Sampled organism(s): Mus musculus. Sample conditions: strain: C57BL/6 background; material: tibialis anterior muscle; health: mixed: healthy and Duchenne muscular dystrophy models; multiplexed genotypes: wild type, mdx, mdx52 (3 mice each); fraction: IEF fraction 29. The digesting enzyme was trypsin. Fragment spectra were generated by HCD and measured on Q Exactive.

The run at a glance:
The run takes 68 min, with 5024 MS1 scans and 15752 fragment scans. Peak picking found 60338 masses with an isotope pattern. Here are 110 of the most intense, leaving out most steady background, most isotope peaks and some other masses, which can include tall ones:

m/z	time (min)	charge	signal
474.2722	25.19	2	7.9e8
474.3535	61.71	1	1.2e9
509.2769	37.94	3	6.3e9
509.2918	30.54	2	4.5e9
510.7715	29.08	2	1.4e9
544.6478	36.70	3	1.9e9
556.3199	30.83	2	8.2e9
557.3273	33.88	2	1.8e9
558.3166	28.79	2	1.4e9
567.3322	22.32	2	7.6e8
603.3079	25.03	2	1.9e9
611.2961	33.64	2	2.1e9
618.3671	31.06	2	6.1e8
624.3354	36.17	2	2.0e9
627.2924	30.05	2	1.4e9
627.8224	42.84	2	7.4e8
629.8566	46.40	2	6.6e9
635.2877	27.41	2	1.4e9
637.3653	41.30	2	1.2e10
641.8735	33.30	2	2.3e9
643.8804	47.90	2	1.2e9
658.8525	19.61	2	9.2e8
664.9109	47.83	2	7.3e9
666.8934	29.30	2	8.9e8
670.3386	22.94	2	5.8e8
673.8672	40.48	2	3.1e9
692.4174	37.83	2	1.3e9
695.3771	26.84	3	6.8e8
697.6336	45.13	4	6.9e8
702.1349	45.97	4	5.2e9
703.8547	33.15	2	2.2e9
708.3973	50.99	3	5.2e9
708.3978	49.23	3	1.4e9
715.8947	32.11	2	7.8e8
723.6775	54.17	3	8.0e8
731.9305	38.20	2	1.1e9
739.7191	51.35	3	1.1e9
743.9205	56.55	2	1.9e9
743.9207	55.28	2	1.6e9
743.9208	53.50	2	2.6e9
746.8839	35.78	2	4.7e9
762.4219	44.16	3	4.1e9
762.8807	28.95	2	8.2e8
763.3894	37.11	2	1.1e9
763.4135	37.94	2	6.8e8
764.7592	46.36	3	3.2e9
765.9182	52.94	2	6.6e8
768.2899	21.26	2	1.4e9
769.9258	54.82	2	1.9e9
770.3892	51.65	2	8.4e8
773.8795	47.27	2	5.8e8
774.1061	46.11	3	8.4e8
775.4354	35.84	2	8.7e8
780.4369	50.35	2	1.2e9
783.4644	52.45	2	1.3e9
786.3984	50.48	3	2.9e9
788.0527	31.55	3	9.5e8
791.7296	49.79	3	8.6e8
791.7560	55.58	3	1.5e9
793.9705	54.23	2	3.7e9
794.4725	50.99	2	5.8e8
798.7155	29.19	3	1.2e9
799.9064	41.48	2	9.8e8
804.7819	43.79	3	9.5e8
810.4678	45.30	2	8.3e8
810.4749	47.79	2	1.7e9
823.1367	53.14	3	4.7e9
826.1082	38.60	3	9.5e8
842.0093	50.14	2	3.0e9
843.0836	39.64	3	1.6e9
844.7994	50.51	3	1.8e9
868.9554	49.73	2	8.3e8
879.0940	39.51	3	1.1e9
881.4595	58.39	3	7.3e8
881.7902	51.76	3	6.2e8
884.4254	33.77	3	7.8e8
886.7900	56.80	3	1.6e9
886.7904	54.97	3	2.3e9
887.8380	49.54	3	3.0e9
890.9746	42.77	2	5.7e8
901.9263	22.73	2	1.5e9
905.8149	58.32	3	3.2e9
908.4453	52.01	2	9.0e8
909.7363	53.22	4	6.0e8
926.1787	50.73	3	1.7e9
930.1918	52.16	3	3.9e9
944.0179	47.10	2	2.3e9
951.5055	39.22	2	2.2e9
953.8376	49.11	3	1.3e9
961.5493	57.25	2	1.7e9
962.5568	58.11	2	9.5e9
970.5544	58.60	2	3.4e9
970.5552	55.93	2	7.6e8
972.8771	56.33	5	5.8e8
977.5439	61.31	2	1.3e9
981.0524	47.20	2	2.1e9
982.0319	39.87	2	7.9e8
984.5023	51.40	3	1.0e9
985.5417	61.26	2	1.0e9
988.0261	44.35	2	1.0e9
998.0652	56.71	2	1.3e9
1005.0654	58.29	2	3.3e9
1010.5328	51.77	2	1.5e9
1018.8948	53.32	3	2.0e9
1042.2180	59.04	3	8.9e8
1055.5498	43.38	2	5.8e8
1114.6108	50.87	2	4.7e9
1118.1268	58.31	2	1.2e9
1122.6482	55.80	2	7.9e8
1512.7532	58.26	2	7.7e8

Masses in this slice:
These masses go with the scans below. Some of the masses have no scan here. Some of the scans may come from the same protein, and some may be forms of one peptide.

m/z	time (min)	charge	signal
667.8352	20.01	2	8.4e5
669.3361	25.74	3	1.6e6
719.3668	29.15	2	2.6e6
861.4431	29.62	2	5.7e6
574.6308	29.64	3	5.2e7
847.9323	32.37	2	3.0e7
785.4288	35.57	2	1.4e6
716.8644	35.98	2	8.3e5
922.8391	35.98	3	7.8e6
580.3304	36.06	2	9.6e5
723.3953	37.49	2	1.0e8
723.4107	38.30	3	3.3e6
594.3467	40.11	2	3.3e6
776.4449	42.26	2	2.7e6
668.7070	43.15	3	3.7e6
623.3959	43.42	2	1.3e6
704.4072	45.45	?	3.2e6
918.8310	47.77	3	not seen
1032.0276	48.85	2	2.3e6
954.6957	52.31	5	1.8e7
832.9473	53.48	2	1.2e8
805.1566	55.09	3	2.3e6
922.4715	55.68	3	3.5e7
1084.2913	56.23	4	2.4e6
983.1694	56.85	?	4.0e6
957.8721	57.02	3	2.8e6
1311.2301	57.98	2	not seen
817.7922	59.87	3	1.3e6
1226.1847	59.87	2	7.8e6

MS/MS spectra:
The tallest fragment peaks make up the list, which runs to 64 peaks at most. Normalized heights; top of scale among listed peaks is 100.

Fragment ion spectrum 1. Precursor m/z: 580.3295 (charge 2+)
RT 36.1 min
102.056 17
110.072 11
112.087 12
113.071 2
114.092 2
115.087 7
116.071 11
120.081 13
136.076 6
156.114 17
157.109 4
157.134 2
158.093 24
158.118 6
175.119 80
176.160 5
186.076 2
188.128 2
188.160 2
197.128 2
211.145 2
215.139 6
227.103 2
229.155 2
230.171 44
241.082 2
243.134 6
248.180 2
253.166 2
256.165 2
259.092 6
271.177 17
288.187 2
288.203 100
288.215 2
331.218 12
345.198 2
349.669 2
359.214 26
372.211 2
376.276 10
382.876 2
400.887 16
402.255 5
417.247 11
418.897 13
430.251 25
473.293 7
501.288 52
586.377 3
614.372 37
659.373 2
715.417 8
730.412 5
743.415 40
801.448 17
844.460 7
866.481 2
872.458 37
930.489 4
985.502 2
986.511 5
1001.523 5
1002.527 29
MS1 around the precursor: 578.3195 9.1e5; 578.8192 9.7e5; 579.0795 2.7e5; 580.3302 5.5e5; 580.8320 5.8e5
Peptide candidates:
  [TMT6plex]-EAALEELR (0.99)
Protein: Ligand-dependent nuclear receptor-interacting factor 1 (Lrif1, Q8CDD9)
Marked peaks: 288.203 is y2, 175.119 is y1, 501.288 is b3, 230.171 is intact tag, 743.415 is b5, 614.372 is b4, 872.458 is b6, 359.214 is b1, 430.251 is b2, 158.093 is y1-NH3, 271.177 is y2-NH3, 102.056 is E immonium, 801.448 is y7, 331.218 is a1, 112.087 is R-NH3 immonium, 417.247 is y3, 715.417 is a5, 844.460 is a6, 473.293 is a3, 215.139 is internal LE-CO, 243.134 is internal LE, 259.092 is internal EE, 402.255 is a2, 730.412 is y6, 157.109 is y1-H2O, 586.377 is a4, 241.082 is internal EE-H2O, 659.373 is y5, 256.165 is internal AAL

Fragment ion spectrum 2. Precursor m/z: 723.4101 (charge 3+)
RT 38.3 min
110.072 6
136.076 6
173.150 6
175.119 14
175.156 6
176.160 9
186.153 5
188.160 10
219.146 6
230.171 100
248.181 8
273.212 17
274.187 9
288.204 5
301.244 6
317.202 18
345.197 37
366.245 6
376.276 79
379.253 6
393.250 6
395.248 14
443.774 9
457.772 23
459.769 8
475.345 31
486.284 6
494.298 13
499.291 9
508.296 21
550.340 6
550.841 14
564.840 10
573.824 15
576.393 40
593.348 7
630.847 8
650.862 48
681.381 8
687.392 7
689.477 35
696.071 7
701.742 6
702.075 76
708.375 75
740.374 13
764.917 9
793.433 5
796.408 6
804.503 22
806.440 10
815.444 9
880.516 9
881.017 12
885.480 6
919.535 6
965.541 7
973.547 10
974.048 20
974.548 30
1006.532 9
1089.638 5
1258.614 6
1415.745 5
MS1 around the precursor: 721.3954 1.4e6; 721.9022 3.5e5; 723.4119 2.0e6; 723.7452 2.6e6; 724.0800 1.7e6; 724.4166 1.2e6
Peptide candidates:
  [TMT6plex]-DM[Oxidation]K[TMT6plex]ETLGDDITVK[TMT6plex] (0.99)
Protein: Signal peptide peptidase-like 2A (Sppl2a, Q9JJF9)
Marked peaks: 230.171 is intact tag, 376.276 is y1, 702.075 is parent-CH4SO^3, 576.393 is y3, 345.197 is b1, 689.477 is y4, 475.345 is y2, 804.503 is y5, 317.202 is a1, 740.374 is b9^2, 919.535 is y6, 1089.638 is y8, 1415.745 is b9-CH4SO

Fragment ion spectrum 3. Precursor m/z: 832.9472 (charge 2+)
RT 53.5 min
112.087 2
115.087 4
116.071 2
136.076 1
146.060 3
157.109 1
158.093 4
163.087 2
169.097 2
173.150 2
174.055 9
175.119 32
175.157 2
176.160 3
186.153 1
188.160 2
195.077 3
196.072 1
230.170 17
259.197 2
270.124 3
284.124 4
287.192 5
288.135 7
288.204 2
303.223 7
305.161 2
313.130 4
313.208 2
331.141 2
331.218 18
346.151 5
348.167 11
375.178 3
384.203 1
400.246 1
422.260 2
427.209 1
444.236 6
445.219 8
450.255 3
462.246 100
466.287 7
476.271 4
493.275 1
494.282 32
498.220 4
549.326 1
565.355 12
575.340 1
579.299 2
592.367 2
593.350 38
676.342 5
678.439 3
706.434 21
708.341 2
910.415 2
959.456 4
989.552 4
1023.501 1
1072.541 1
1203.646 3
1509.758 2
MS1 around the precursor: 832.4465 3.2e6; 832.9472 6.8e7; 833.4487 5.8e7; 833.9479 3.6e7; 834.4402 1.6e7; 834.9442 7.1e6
Peptide candidates:
  [TMT6plex]-TYVLPADVDPW[Trp->Kynurenin]R (0.90)
Protein: Heat shock protein beta-2 (Hspb2, Q99PR8)
Marked peaks: 462.246 is y3, 593.350 is b3, 175.119 is y1, 494.282 is b2, 706.434 is b4, 331.218 is b1, 230.170 is intact tag, 565.355 is a3, 348.167 is y2-NH3, 445.219 is y3-NH3, 466.287 is a2, 288.135 is internal PW[Trp->Kynurenin], 303.223 is a1, 444.236 is y3-H2O, 676.342 is y5, 158.093 is y1-NH3, 498.220 is internal PADVD, 989.552 is b7, 476.271 is b2-H2O, 284.124 is internal PAD, 959.456 is y8, 678.439 is a4, 1203.646 is b9, 112.087 is R-NH3 immonium, 169.097 is internal PA, 1072.541 is y9, 136.076 is Y immonium, 157.109 is y1-H2O, 575.340 is b3-H2O

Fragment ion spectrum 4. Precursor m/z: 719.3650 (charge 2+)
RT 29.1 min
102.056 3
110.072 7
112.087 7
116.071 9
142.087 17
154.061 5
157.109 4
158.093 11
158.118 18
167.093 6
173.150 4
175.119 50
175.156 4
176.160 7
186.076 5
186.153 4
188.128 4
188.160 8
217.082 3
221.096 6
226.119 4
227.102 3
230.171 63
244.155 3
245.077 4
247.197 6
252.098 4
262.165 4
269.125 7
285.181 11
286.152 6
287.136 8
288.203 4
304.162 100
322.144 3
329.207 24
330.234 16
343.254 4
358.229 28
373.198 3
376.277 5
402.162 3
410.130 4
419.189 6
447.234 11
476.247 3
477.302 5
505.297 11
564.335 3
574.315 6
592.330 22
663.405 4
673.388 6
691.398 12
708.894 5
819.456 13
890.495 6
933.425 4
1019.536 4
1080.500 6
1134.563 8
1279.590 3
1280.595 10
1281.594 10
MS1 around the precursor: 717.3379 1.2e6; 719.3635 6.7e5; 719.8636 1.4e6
Peptide candidates:
  [TMT6plex]-QFSVQAEDER (0.99)
Protein: E3 ubiquitin-protein ligase TRIP12 (Trip12, G5E870)
Marked peaks: 304.162 is y2, 230.171 is intact tag, 175.119 is y1, 358.229 is b1, 592.330 is b3, 330.234 is a1, 819.456 is b5, 691.398 is b4, 505.297 is b2, 158.093 is y1-NH3, 287.136 is y2-NH3, 1134.563 is b8, 112.087 is R-NH3 immonium, 1080.500 is y9, 286.152 is y2-H2O, 890.495 is b6, 574.315 is b3-H2O, 419.189 is y3, 673.388 is b4-H2O, 477.302 is a2, 933.425 is y8, 245.077 is internal ED, 663.405 is a4, 1019.536 is b7, 157.109 is y1-H2O, 564.335 is a3, 102.056 is E immonium, 402.162 is y3-NH3, 217.082 is internal ED-CO

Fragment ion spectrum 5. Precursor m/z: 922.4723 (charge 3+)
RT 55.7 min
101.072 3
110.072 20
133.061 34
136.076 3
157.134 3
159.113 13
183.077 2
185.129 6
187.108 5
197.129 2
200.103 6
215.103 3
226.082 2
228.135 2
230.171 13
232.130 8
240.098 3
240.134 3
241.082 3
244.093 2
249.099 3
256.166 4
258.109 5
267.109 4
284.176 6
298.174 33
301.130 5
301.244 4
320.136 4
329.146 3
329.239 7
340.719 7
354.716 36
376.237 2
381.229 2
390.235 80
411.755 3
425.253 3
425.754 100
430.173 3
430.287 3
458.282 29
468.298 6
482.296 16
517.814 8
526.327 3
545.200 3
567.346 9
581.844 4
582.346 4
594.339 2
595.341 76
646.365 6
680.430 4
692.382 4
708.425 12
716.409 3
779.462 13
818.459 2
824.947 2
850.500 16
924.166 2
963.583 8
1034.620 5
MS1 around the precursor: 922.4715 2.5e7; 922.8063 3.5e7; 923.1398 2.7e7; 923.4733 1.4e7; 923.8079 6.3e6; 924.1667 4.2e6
Peptide candidates:
  [TMT6plex]-VEHIAALAQELNELDYHEAASVN (0.99)
Protein: Alpha-actinin-3 (Actn3, O88990)
Marked peaks: 425.754 is b6^2, 390.235 is b5^2, 595.341 is b3, 354.716 is b4^2, 133.061 is y1, 298.174 is b3^2, 458.282 is b2, 110.072 is H immonium, 482.296 is b7^2, 850.500 is b6, 779.462 is b5, 159.113 is internal SV-CO, 230.171 is intact tag, 708.425 is b4, 567.346 is a3, 963.583 is b7, 517.814 is b8^2, 232.130 is y2, 329.239 is b1, 646.365 is b10^2, 185.129 is internal IA, 200.103 is internal AQ, 1034.620 is b8, 258.109 is internal QE, 187.108 is internal SV, 301.130 is internal YH, 256.166 is internal IAA, 582.346 is b9^2 M+1, 267.109 is internal EH, 581.844 is b9^2, 301.244 is a1, 680.430 is a4, 329.146 is internal AQE, 430.287 is a2, 215.103 is y2-NH3, 136.076 is Y immonium, 157.134 is internal IA-CO, 101.072 is Q immonium, 240.098 is internal QE-H2O, 430.173 is internal YHE, 545.200 is internal DYHE, 249.099 is internal EH-H2O, 226.082 is internal NE-H2O, 244.093 is internal NE, 228.135 is internal LN, 381.229 is b5-H2O^2

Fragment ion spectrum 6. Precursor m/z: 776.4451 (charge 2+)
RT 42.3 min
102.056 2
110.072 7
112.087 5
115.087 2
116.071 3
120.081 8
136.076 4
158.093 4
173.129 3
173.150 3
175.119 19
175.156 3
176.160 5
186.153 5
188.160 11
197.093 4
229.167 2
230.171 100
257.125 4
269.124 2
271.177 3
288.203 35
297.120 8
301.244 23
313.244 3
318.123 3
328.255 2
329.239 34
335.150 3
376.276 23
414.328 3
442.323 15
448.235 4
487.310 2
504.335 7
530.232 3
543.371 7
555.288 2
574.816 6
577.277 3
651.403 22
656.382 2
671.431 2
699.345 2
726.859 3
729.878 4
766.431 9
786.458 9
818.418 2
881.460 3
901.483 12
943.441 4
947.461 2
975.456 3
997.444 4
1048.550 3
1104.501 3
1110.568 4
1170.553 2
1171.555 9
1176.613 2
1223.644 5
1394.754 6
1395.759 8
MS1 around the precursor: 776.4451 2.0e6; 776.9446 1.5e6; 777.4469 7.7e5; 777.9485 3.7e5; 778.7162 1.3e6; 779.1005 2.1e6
Peptide candidates:
  [TMT6plex]-VLTQDDFQK[TMT6plex] (0.99)
Protein: Protein SDA1 homolog (Sdad1, Q80UZ2)
Marked peaks: 230.171 is intact tag, 329.239 is b1, 376.276 is y1, 301.244 is a1, 651.403 is y3, 442.323 is b2, 901.483 is b6, 766.431 is y4, 786.458 is b5, 120.081 is F immonium, 504.335 is y2, 543.371 is b3, 1223.644 is y8, 1110.568 is y7, 414.328 is a2, 881.460 is y5, 1048.550 is b7, 1176.613 is b8, 671.431 is b4, 487.310 is y2-NH3

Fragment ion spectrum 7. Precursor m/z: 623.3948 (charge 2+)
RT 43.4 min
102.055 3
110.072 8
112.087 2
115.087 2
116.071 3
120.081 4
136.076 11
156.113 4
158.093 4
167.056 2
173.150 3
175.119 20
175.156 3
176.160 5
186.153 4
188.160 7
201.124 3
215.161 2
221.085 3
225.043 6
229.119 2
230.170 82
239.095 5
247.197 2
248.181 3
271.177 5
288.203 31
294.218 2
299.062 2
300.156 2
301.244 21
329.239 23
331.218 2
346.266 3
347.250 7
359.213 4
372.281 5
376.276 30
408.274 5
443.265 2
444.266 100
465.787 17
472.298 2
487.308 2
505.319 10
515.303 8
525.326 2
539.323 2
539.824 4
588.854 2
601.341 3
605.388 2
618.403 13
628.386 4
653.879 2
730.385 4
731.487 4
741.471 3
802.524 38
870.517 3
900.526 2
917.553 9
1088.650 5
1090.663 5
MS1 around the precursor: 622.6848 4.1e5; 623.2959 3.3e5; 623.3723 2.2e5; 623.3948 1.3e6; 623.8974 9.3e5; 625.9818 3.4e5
Peptide candidates:
  [TMT6plex]-VN[Deamidated]AILEK[TMT6plex] (0.99)
Protein: FH1/FH2 domain-containing protein 1 (Fhod1, Q6P9Q4)
Marked peaks: 444.266 is b2, 230.170 is intact tag, 802.524 is y5, 376.276 is y1, 329.239 is b1, 301.244 is a1, 618.403 is y3, 505.319 is y2, 917.553 is y6, 515.303 is b3, 731.487 is y4, 628.386 is b4, 102.055 is E immonium, 741.471 is b5, 870.517 is b6, 487.308 is a3, 900.526 is y6-NH3, 300.156 is internal N[Deamidated]AI

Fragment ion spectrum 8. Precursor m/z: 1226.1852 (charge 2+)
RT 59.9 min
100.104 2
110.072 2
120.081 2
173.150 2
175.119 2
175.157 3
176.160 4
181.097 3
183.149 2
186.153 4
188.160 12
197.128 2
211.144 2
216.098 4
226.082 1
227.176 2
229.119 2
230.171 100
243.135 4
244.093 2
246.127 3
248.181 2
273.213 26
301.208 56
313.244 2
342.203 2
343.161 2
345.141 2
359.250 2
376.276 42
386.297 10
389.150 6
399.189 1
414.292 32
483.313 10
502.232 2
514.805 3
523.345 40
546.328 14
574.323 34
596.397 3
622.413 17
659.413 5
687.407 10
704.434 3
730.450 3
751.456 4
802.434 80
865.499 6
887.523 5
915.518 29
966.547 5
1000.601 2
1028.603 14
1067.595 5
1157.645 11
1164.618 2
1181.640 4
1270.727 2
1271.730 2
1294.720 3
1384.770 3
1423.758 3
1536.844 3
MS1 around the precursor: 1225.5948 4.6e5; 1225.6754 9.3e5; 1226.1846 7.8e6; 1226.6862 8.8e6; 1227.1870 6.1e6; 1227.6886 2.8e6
Peptide candidates:
  [TMT6plex]-ALC[Carbamidomethyl]LDLLELNTTNEVFK[TMT6plex] (0.99)
Protein: Utrophin (Utrn, E9Q6R7)
Marked peaks: 230.171 is intact tag, 802.434 is b5, 301.208 is b1, 376.276 is y1, 523.345 is y2, 574.323 is b3, 414.292 is b2, 915.518 is b6, 273.213 is a1, 622.413 is y3, 546.328 is a3, 1028.603 is b7, 1157.645 is b8, 687.407 is b4, 386.297 is a2, 865.499 is y5, 389.150 is internal C[Carbamidomethyl]LD, 1067.595 is y7, 966.547 is y6, 659.413 is a4, 887.523 is a6, 1181.640 is y8, 216.098 is internal NT, 751.456 is y4, 243.135 is internal LE, 1423.758 is y10, 1536.844 is y11, 1294.720 is y9, 1384.770 is b10, 120.081 is F immonium, 502.232 is internal LC[Carbamidomethyl]LD, 359.250 is y1-NH3, 1271.730 is b9 M+1, 1270.727 is b9, 229.119 is internal LD, 1164.618 is y8-NH3, 244.093 is internal NE, 1000.601 is a7, 343.161 is internal NEV, 342.203 is internal LDL, 227.176 is internal LL, 345.141 is internal TNE, 226.082 is internal NE-H2O

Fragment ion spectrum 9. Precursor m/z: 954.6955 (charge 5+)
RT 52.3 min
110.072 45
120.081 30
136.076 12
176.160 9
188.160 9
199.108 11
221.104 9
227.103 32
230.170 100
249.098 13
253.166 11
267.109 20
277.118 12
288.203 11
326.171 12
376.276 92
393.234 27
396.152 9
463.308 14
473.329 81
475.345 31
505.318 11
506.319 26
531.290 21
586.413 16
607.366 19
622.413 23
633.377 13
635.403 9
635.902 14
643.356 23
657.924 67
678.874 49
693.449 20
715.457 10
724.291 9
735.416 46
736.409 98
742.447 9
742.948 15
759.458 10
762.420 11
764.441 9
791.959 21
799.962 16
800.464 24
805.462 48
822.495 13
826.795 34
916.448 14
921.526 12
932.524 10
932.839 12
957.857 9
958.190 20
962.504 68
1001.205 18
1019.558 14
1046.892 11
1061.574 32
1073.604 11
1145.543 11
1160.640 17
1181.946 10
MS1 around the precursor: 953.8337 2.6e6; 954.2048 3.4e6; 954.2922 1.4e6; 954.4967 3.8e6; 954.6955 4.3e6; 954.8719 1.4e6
Peptide candidates:
  [TMT6plex]-YITEPEVVFEEHEVNEDIRPM[Oxidation]TAFESDK[TMT6plex]EIELPK[TMT6plex] isolated at M+3 (0.60)
  [TMT6plex]-YITEPEVVFEEHEVN[Deamidated]EDIRPM[Oxidation]TAFESDK[TMT6plex]EIELPK[TMT6plex] isolated at M+2 (0.25)
  [TMT6plex]-YITEPEVVFEEHEVNEDIRP[Oxidation]MTAFESDK[TMT6plex]EIELPK[TMT6plex] isolated at M+3 (0.05)
Protein: G-rich sequence factor 1 (Grsf1, Q8C5Q4)
Marked peaks (first sequence): 230.170 is intact tag, 736.409 is b4, 376.276 is y1, 473.329 is y2, 962.504 is b6, 657.924 is y7^2, 110.072 is H immonium, 826.795 is y17^3, 227.103 is internal EP, 1061.574 is b7, 120.081 is F immonium, 393.234 is b1, 506.319 is b2, 267.109 is internal EH, 607.366 is b3, 1160.640 is b8, 586.413 is y3, 916.448 is b13^2, 249.098 is internal EH-H2O, 326.171 is internal PEV, 136.076 is Y immonium, 277.118 is internal FE, 199.108 is internal EP-CO, 715.457 is y4, 932.524 is y12^2, 396.152 is internal EEH

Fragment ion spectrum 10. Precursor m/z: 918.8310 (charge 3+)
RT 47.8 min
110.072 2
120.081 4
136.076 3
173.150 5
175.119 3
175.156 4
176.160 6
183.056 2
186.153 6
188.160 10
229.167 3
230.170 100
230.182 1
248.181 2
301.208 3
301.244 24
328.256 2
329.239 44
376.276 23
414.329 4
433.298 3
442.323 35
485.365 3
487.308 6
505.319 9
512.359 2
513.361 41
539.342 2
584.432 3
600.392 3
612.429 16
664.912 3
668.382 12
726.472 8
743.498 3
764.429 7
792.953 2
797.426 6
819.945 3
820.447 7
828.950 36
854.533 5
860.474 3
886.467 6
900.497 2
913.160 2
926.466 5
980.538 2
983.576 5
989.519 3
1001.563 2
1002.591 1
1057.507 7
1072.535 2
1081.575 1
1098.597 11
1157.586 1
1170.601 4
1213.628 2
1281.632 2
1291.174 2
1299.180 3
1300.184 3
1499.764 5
Peptide candidates:
  [TMT6plex]-VLAVNQEN[Deamidated]EK[TMT6plex]LMEEYEK[TMT6plex] (0.99)
Protein: Alpha-actinin-3 (Actn3, O88990)
Marked peaks: 230.170 is intact tag, 329.239 is b1, 513.361 is b3, 828.950 is y9^2, 442.323 is b2, 301.244 is a1, 376.276 is y1, 612.429 is b4, 668.382 is y3, 1098.597 is b8, 505.319 is y2, 726.472 is b5, 764.429 is y8^2, 1057.507 is y6, 797.426 is y4, 886.467 is y10^2, 487.308 is y2-H2O, 854.533 is b6, 926.466 is y5, 983.576 is b7, 1170.601 is y7, 414.329 is a2, 819.945 is y9-H2O^2, 485.365 is a3, 584.432 is a4, 600.392 is internal EK[TMT6plex]L, 136.076 is Y immonium, 792.953 is b10^2, 913.160 is parent-NH3^3, 1213.628 is y16^2, 1081.575 is b8-NH3

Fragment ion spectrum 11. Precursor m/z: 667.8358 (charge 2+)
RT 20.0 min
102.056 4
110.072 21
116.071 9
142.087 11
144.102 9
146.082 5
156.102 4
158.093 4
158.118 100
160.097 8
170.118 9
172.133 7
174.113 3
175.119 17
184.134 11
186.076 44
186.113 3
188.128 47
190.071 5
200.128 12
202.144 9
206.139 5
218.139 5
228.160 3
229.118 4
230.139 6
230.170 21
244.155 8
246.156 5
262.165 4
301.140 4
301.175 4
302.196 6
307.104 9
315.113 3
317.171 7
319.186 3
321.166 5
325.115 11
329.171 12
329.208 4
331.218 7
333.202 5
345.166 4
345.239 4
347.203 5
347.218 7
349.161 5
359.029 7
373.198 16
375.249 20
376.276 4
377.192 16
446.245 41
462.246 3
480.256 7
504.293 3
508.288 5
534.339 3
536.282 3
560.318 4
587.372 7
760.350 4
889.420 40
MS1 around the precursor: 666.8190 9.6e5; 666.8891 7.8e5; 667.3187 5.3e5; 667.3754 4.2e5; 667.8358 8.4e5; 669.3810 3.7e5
Peptide candidates:
  [TMT6plex]-TDPGC[Carbamidomethyl]VETAR (0.75)
Protein: GTPase IMAP family member 1 (Gimap1, P70224), if the peptide is right
Marked peaks: 446.245 is b2, 889.420 is y8, 230.170 is intact tag, 175.119 is y1, 331.218 is b1, 246.156 is y2, 347.203 is y3, 158.093 is y1-NH3, 760.350 is b5, 102.056 is E immonium

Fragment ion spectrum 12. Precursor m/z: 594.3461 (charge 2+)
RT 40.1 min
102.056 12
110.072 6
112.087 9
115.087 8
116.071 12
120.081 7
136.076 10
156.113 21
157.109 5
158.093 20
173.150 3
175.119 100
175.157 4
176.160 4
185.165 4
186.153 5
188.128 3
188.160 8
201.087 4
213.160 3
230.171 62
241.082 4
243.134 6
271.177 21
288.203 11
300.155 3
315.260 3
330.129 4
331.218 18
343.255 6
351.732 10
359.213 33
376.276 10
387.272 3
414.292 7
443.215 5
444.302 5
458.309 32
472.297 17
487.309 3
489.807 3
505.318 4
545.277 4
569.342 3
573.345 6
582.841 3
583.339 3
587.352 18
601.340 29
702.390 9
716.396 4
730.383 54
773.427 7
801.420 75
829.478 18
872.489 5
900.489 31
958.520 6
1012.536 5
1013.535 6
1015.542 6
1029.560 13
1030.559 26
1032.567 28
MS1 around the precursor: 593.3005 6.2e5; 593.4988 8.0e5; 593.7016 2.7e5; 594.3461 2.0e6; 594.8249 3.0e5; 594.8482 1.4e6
Peptide candidates:
  [TMT6plex]-ELEEAVLR (0.99)
Protein: Myosin-7B (Myh7b, A2AQP0)
Marked peaks: 175.119 is y1, 801.420 is b5, 230.171 is intact tag, 730.383 is b4, 359.213 is b1, 458.309 is y4, 900.489 is b6, 601.340 is b3, 271.177 is y2-NH3, 158.093 is y1-NH3, 829.478 is y7, 587.352 is y5, 331.218 is a1, 472.297 is b2, 102.056 is E immonium, 288.203 is y2, 702.390 is a4, 112.087 is R-NH3 immonium, 773.427 is a5, 573.345 is a3, 243.134 is internal LE, 872.489 is a6, 443.215 is internal LEEA, 444.302 is a2, 157.109 is y1-H2O, 330.129 is internal EEA, 716.396 is y6, 201.087 is internal EA, 185.165 is internal VL-CO, 213.160 is internal VL, 387.272 is y3, 569.342 is y5-H2O, 300.155 is internal EAV

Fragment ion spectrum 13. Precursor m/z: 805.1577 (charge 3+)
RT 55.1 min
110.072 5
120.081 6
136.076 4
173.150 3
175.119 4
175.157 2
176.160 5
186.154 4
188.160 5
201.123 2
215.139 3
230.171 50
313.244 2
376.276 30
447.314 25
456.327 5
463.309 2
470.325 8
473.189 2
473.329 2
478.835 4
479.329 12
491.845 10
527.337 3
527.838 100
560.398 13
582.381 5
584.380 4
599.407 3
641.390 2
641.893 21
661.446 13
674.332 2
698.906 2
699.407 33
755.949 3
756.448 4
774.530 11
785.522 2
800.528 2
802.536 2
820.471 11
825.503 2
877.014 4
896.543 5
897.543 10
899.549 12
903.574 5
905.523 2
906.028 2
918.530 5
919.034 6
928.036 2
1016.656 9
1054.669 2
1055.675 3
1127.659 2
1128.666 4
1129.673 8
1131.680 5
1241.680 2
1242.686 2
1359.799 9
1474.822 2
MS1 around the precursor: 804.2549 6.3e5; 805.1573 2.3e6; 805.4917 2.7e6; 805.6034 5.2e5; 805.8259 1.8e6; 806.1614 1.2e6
Peptide candidates: none found

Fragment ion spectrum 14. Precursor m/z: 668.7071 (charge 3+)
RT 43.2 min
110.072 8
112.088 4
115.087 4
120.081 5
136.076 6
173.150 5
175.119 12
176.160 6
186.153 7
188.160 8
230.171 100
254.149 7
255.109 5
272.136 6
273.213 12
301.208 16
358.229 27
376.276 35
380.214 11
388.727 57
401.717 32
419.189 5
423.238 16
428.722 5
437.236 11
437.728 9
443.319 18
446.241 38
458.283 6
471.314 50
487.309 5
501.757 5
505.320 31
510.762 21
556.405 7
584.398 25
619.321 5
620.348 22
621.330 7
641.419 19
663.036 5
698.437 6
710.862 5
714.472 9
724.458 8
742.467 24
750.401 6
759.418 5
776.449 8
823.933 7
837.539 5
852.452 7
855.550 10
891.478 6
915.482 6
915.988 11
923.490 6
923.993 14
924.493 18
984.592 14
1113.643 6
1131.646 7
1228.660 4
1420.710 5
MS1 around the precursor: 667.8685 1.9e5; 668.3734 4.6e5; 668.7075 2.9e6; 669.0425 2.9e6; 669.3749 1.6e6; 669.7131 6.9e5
Peptide candidates:
  [TMT6plex]-DNVK[TMT6plex]SED[Dehydrated]RDEK[TMT6plex] (0.60)
  [TMT6plex]-DNVK[TMT6plex]S[Dehydrated]EDRDEK[TMT6plex] (0.10)
  [TMT6plex]-D[Dehydrated]NVK[TMT6plex]SEDRDEK[TMT6plex] (0.10)
  [TMT6plex]-DNVK[TMT6plex]SE[Dehydrated]DRDEK[TMT6plex] (0.05)
These differ only in where the modification sits.
Protein: Cell division cycle and apoptosis regulator protein 1 (Ccar1, Q8CH18)
Marked peaks (first sequence): 230.171 is intact tag, 388.727 is y4^2, 376.276 is y1, 505.320 is y2, 620.348 is y3, 984.592 is b5-H2O, 437.236 is y5^2, 380.214 is y4-NH3^2, 776.449 is y4, 1131.646 is b6, 750.401 is b9^2, 1113.643 is b6-H2O, 487.309 is y2-H2O, 428.722 is y5-NH3^2, 663.036 is parent-NH3^3, 759.418 is y4-NH3, 501.757 is y6^2, 1228.660 is b7, 112.088 is R-NH3 immonium

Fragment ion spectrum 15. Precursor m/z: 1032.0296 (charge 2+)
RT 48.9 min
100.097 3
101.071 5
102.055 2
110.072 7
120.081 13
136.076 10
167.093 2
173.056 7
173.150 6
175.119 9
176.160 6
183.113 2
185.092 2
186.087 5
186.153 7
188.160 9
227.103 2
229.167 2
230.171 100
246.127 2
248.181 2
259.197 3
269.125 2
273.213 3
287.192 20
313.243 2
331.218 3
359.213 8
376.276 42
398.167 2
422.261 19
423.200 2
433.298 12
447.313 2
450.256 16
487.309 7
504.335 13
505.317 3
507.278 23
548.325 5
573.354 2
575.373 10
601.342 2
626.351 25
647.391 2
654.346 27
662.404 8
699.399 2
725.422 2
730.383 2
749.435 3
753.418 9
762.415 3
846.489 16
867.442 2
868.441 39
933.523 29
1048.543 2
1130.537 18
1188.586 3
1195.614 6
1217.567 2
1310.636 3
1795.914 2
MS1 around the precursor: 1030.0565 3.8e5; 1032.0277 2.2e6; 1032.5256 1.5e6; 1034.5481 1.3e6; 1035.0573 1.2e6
Peptide candidates:
  [TMT6plex]-GYGFVDFDSPSSAQK[TMT6plex] (0.99)
Protein: RNA-binding motif, single-stranded-interacting protein 2 (Rbms2, Q8VC70)
Marked peaks: 230.171 is intact tag, 376.276 is y1, 868.441 is b6, 933.523 is y7, 654.346 is b4, 626.351 is a4, 507.278 is b3, 287.192 is b1, 422.261 is a2, 1130.537 is b8, 450.256 is b2, 846.489 is y6, 120.081 is F immonium, 504.335 is y2, 136.076 is Y immonium, 575.373 is y3, 753.418 is b5, 662.404 is y4, 487.309 is y2-NH3, 1195.614 is y9, 101.071 is Q immonium, 259.197 is a1, 749.435 is y5, 1310.636 is y10, 185.092 is internal SP, 1217.567 is b9, 1048.543 is y8, 725.422 is a5

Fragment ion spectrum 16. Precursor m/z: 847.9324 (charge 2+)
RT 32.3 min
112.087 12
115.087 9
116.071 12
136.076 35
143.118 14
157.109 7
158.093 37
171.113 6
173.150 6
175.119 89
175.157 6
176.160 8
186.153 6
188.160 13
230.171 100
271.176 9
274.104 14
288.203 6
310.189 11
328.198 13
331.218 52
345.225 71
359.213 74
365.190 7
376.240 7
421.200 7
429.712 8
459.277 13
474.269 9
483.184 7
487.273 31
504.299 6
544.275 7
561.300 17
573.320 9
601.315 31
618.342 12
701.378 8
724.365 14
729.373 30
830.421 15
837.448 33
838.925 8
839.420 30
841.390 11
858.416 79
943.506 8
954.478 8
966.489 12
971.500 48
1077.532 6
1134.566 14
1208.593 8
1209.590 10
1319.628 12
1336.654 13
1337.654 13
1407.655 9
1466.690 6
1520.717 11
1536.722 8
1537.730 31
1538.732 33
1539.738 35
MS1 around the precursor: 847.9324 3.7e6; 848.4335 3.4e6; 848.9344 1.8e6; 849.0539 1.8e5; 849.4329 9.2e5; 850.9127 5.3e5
Peptide candidates:
  [TMT6plex]-EQNQELYSEGLR (0.99)
Protein: Connector enhancer of kinase suppressor of Ras 1 (Cnksr1, A2A9K7)
Marked peaks: 230.171 is intact tag, 175.119 is y1, 858.416 is b5, 359.213 is b1, 345.225 is y3, 331.218 is a1, 971.500 is b6, 158.093 is y1-NH3, 136.076 is Y immonium, 837.448 is y7, 601.315 is b3, 487.273 is b2, 839.420 is parent-NH3^2, 729.373 is b4, 561.300 is y5, 830.421 is a5, 274.104 is internal SEG, 143.118 is internal GL-CO, 724.365 is y6, 1134.566 is b7, 1337.654 is y11 M+1, 328.198 is y3-NH3, 459.277 is a2, 1336.654 is y11, 1319.628 is y11-NH3, 966.489 is y8, 112.087 is R-NH3 immonium, 841.390 is b5-NH3, 1209.590 is y10 M+1, 573.320 is a3, 474.269 is y4, 271.176 is y2-NH3, 1407.655 is b10, 701.378 is a4, 1208.593 is y10, 838.925 is parent-H2O^2, 943.506 is a6, 954.478 is b6-NH3, 157.109 is y1-H2O, 544.275 is y5-NH3, 1077.532 is y9-NH3, 171.113 is internal GL, 288.203 is y2

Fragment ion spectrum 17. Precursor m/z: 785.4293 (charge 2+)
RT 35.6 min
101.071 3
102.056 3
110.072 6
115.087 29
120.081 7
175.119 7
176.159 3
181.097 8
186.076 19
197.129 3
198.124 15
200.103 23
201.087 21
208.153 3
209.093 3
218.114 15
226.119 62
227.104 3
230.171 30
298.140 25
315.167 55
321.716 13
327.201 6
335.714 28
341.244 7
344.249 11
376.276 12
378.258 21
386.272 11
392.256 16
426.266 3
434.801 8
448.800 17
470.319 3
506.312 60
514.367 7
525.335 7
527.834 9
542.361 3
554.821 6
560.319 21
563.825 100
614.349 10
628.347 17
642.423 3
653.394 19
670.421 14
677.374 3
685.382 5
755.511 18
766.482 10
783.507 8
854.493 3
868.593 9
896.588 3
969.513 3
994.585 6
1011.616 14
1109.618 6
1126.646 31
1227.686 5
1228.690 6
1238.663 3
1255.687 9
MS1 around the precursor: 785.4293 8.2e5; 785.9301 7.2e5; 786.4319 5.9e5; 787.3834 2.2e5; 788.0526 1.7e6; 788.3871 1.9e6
Peptide candidates:
  [TMT6plex]-RGVQIIDDEPQA (0.99)
Protein: Ras-related protein Rab-21 (Rab21, P35282)
Marked peaks: 563.825 is b8^2, 226.119 is internal PQ, 506.312 is b7^2, 315.167 is y3, 1126.646 is b8, 230.171 is intact tag, 298.140 is y3-NH3, 200.103 is y2-H2O, 201.087 is y2-NH3, 653.394 is b4-NH3, 755.511 is a5, 448.800 is b6^2, 628.347 is b9^2, 218.114 is y2, 198.124 is internal PQ-CO, 670.421 is b4, 1011.616 is b7, 386.272 is b1, 766.482 is b5-NH3, 868.593 is a6, 1255.687 is b9, 783.507 is b5, 525.335 is b3-NH3, 514.367 is a3, 554.821 is b8-H2O^2, 1109.618 is b8-NH3, 1228.690 is a9 M+1, 994.585 is b7-NH3, 1227.686 is a9, 542.361 is b3, 209.093 is internal EP-H2O, 1238.663 is b9-NH3, 102.056 is E immonium, 426.266 is b2-NH3, 227.104 is internal EP, 642.423 is a4, 896.588 is b6, 101.071 is Q immonium

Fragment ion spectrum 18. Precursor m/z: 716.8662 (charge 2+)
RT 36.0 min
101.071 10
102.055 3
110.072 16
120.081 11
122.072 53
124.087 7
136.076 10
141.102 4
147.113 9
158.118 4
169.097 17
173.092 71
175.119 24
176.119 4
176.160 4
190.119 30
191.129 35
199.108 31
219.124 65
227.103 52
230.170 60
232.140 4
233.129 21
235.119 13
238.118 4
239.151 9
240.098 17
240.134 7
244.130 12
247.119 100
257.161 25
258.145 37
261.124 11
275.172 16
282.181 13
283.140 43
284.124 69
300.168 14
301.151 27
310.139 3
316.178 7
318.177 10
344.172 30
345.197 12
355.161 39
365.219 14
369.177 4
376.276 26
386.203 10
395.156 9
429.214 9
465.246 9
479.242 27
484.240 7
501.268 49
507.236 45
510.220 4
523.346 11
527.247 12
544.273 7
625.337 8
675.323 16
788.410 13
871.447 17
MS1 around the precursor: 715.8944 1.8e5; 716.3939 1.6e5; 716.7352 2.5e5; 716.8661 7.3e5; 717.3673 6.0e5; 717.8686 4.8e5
Peptide candidates: none found

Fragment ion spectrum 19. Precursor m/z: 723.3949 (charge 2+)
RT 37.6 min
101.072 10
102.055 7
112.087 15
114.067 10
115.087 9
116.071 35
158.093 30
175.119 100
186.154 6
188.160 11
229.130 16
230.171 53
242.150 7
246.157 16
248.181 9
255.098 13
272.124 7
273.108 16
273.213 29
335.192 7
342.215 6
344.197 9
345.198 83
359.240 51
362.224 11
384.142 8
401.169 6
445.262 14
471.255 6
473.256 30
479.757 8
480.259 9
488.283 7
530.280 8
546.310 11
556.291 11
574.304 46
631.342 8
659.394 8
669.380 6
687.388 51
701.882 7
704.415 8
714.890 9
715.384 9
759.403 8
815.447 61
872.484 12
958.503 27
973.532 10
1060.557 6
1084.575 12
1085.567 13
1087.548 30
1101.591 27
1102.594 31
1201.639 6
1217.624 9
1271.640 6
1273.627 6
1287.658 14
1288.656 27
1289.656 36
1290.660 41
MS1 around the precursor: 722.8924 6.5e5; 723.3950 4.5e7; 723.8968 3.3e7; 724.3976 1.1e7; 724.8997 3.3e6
Peptide candidates:
  [TMT6plex]-DQTLQE[Methyl]ELAR (0.90)
Protein: Alpha-actinin-3 (Actn3, O88990)
Marked peaks: 175.119 is y1, 345.198 is b1, 815.447 is b5, 230.171 is intact tag, 359.240 is y3, 687.388 is b4, 574.304 is b3, 1102.594 is y9 M+1, 158.093 is y1-NH3, 1087.548 is b7, 473.256 is b2, 1101.591 is y9, 958.503 is b6, 273.108 is internal E[Methyl]E, 246.157 is y2, 229.130 is y2-NH3, 112.087 is R-NH3 immonium, 445.262 is a2, 255.098 is internal E[Methyl]E-H2O, 872.484 is y7, 556.291 is b3-H2O, 546.310 is a3, 973.532 is y8, 101.072 is Q immonium, 631.342 is y5, 759.403 is y6, 659.394 is a4, 242.150 is internal LQ, 488.283 is y4, 102.055 is E immonium, 272.124 is internal QE[Methyl], 401.169 is internal QE[Methyl]E, 471.255 is y4-NH3, 669.380 is b4-H2O, 342.215 is y3-NH3

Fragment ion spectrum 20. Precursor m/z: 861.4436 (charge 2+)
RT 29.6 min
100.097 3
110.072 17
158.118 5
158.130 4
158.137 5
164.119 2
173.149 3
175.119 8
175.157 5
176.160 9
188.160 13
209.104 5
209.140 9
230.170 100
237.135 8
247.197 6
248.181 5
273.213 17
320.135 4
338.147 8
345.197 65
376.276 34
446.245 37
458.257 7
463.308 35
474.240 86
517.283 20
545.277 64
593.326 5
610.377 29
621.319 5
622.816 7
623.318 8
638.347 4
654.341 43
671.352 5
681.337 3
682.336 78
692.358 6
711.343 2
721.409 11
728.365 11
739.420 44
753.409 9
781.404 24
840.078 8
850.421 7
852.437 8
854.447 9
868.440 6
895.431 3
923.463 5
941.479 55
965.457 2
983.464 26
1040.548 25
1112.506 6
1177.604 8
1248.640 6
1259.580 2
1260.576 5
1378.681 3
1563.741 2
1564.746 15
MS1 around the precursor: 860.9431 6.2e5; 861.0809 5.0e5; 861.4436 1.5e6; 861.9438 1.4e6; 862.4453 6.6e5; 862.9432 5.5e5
Peptide candidates:
  [TMT6plex]-DEAHVSDEFSK[TMT6plex] (0.99)
Protein: Reticulon-4 (Rtn4, Q99P72)
Marked peaks: 230.170 is intact tag, 474.240 is b2, 682.336 is b4, 345.197 is b1, 545.277 is b3, 941.479 is y6, 739.420 is y4, 654.341 is a4, 446.245 is a2, 463.308 is y2, 376.276 is y1, 610.377 is y3, 983.464 is b7, 1040.548 is y7, 781.404 is b5, 517.283 is a3, 110.072 is H immonium, 721.409 is y4-H2O, 753.409 is a5, 854.447 is y5, 209.140 is internal HV-CO, 852.437 is parent-H2O^2, 237.135 is internal HV, 1177.604 is y8, 338.147 is internal EAH, 850.421 is b6-H2O, 868.440 is b6, 1112.506 is b8, 1248.640 is y9, 209.104 is internal AH, 923.463 is y6-H2O, 320.135 is internal EAH-H2O, 965.457 is b7-H2O, 1259.580 is b9

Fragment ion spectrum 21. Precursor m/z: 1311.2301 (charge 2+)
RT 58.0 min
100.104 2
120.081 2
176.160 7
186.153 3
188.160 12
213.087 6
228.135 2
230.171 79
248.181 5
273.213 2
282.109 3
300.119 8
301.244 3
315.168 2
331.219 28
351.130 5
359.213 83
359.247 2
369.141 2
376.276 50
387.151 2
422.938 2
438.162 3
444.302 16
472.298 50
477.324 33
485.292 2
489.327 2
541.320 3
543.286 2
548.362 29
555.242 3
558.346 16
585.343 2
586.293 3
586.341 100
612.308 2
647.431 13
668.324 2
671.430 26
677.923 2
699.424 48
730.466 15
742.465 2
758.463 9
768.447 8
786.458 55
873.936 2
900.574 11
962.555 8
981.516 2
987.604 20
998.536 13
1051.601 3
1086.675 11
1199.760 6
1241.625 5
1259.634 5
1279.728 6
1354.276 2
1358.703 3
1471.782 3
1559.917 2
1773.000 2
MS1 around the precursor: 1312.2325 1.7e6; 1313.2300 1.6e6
Peptide candidates:
  [TMT6plex]-EINLSPDSSSVIVSGLM[Oxidation]VATK[TMT6plex] (0.99)
Protein: Fibronectin (Fn1, P11276)
Marked peaks: 586.341 is b3, 359.213 is b1, 230.171 is intact tag, 786.458 is b5, 376.276 is y1, 472.298 is b2, 699.424 is b4, 477.324 is y2, 548.362 is y3, 331.219 is a1, 671.430 is a4, 987.604 is y8-CH4SO, 558.346 is a3, 444.302 is a2, 730.466 is y5-CH4SO, 647.431 is y4, 998.536 is b7, 900.574 is y7-CH4SO, 1086.675 is y9-CH4SO, 758.463 is a5, 768.447 is b5-H2O, 300.119 is internal SPD, 1199.760 is y10-CH4SO, 213.087 is internal PD, 1259.634 is b10, 1241.625 is b10-H2O, 1358.703 is b11, 1051.601 is y8, 1471.782 is b12, 282.109 is internal SPD-H2O, 387.151 is internal SPDS, 1559.917 is y14-CH4SO, 228.135 is internal IN, 315.168 is internal NLS, 981.516 is b7-NH3, 359.247 is y1-NH3

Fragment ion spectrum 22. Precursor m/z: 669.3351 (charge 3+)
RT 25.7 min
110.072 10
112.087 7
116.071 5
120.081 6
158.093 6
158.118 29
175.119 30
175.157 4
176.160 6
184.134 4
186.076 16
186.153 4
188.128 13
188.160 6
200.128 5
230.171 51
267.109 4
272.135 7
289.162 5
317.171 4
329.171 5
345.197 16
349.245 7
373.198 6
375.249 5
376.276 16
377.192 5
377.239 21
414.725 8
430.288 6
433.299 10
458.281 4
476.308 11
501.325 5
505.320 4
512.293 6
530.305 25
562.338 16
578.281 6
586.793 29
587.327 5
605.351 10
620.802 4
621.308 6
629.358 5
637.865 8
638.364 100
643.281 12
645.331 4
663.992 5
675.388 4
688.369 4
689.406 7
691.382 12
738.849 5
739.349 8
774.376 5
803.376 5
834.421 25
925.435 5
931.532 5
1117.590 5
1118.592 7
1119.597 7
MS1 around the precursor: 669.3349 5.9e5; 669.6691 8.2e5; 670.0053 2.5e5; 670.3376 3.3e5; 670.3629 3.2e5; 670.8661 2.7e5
Peptide candidates:
  [TMT6plex]-FVEGGDAGNREDQINR (0.99)
Protein: Large ribosomal subunit protein uL30 (Rpl7, P14148)
Marked peaks: 230.171 is intact tag, 175.119 is y1, 586.793 is y10^2, 834.421 is b6, 530.305 is y4, 377.239 is b1, 476.308 is b2, 605.351 is b3, 739.349 is b12^2 M+1, 272.135 is y2-NH3, 112.087 is R-NH3 immonium, 349.245 is a1, 158.093 is y1-NH3, 120.081 is F immonium, 578.281 is y10-NH3^2, 512.293 is y4-H2O, 774.376 is y6, 738.849 is b12^2, 289.162 is y2, 645.331 is y5

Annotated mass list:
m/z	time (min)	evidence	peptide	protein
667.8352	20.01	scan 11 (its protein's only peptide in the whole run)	[TMT6plex]-TDPGC[Carbamidomethyl]VETAR (uncertain)	Gimap1, if the peptide is right (rests on one peptide)
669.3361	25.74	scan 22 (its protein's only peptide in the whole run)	[TMT6plex]-FVEGGDAGNREDQINR	Rpl7 (rests on one peptide)
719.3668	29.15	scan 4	[TMT6plex]-QFSVQAEDER	Trip12
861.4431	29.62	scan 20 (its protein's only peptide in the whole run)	[TMT6plex]-DEAHVSDEFSK[TMT6plex]	Rtn4 (rests on one peptide)
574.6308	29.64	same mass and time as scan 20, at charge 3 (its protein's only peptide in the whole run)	[TMT6plex]-DEAHVSDEFSK[TMT6plex]	Rtn4 (rests on one peptide)
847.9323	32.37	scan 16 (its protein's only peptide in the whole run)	[TMT6plex]-EQNQELYSEGLR	Cnksr1 (rests on one peptide)
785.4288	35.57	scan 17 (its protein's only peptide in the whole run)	[TMT6plex]-RGVQIIDDEPQA	Rab21 (rests on one peptide)
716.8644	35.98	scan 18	not assigned	-
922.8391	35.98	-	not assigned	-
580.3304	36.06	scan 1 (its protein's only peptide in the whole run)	[TMT6plex]-EAALEELR	Lrif1 (rests on one peptide)
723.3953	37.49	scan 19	[TMT6plex]-DQTLQE[Methyl]ELAR	Actn3
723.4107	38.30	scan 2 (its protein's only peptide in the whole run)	[TMT6plex]-DM[Oxidation]K[TMT6plex]ETLGDDITVK[TMT6plex]	Sppl2a (rests on one peptide)
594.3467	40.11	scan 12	[TMT6plex]-ELEEAVLR	Myh7b
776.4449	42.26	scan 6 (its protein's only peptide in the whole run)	[TMT6plex]-VLTQDDFQK[TMT6plex]	Sdad1 (rests on one peptide)
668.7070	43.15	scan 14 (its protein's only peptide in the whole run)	[TMT6plex]-DNVK[TMT6plex]SED[Dehydrated]RDEK[TMT6plex] (site uncertain)	Ccar1 (rests on one peptide)
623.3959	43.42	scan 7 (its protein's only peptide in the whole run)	[TMT6plex]-VN[Deamidated]AILEK[TMT6plex]	Fhod1 (rests on one peptide)
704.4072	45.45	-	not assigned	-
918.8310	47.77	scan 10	[TMT6plex]-VLAVNQEN[Deamidated]EK[TMT6plex]LMEEYEK[TMT6plex]	Actn3
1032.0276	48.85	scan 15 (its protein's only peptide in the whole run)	[TMT6plex]-GYGFVDFDSPSSAQK[TMT6plex]	Rbms2 (rests on one peptide)
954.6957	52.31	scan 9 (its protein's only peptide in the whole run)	[TMT6plex]-YITEPEVVFEEHEVNEDIRPM[Oxidation]TAFESDK[TMT6plex]EIELPK[TMT6plex] isolated at M+3 (modification uncertain)	Grsf1 (rests on one peptide)
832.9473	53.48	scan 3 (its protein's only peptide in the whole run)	[TMT6plex]-TYVLPADVDPW[Trp->Kynurenin]R	Hspb2 (rests on one peptide)
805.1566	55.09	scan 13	not assigned	-
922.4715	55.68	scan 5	[TMT6plex]-VEHIAALAQELNELDYHEAASVN	Actn3
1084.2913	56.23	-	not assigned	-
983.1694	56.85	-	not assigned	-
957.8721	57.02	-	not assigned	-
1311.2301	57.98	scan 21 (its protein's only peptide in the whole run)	[TMT6plex]-EINLSPDSSSVIVSGLM[Oxidation]VATK[TMT6plex]	Fn1 (rests on one peptide)
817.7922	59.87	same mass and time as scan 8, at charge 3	[TMT6plex]-ALC[Carbamidomethyl]LDLLELNTTNEVFK[TMT6plex]	Utrn
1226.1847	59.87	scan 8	[TMT6plex]-ALC[Carbamidomethyl]LDLLELNTTNEVFK[TMT6plex]	Utrn

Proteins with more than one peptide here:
- Scans 5, 10 and 19: 3 peptides of Alpha-actinin-3 (Actn3, O88990). These scans cover residues 278-294, 464-486 and 628-637 of its 900 residues.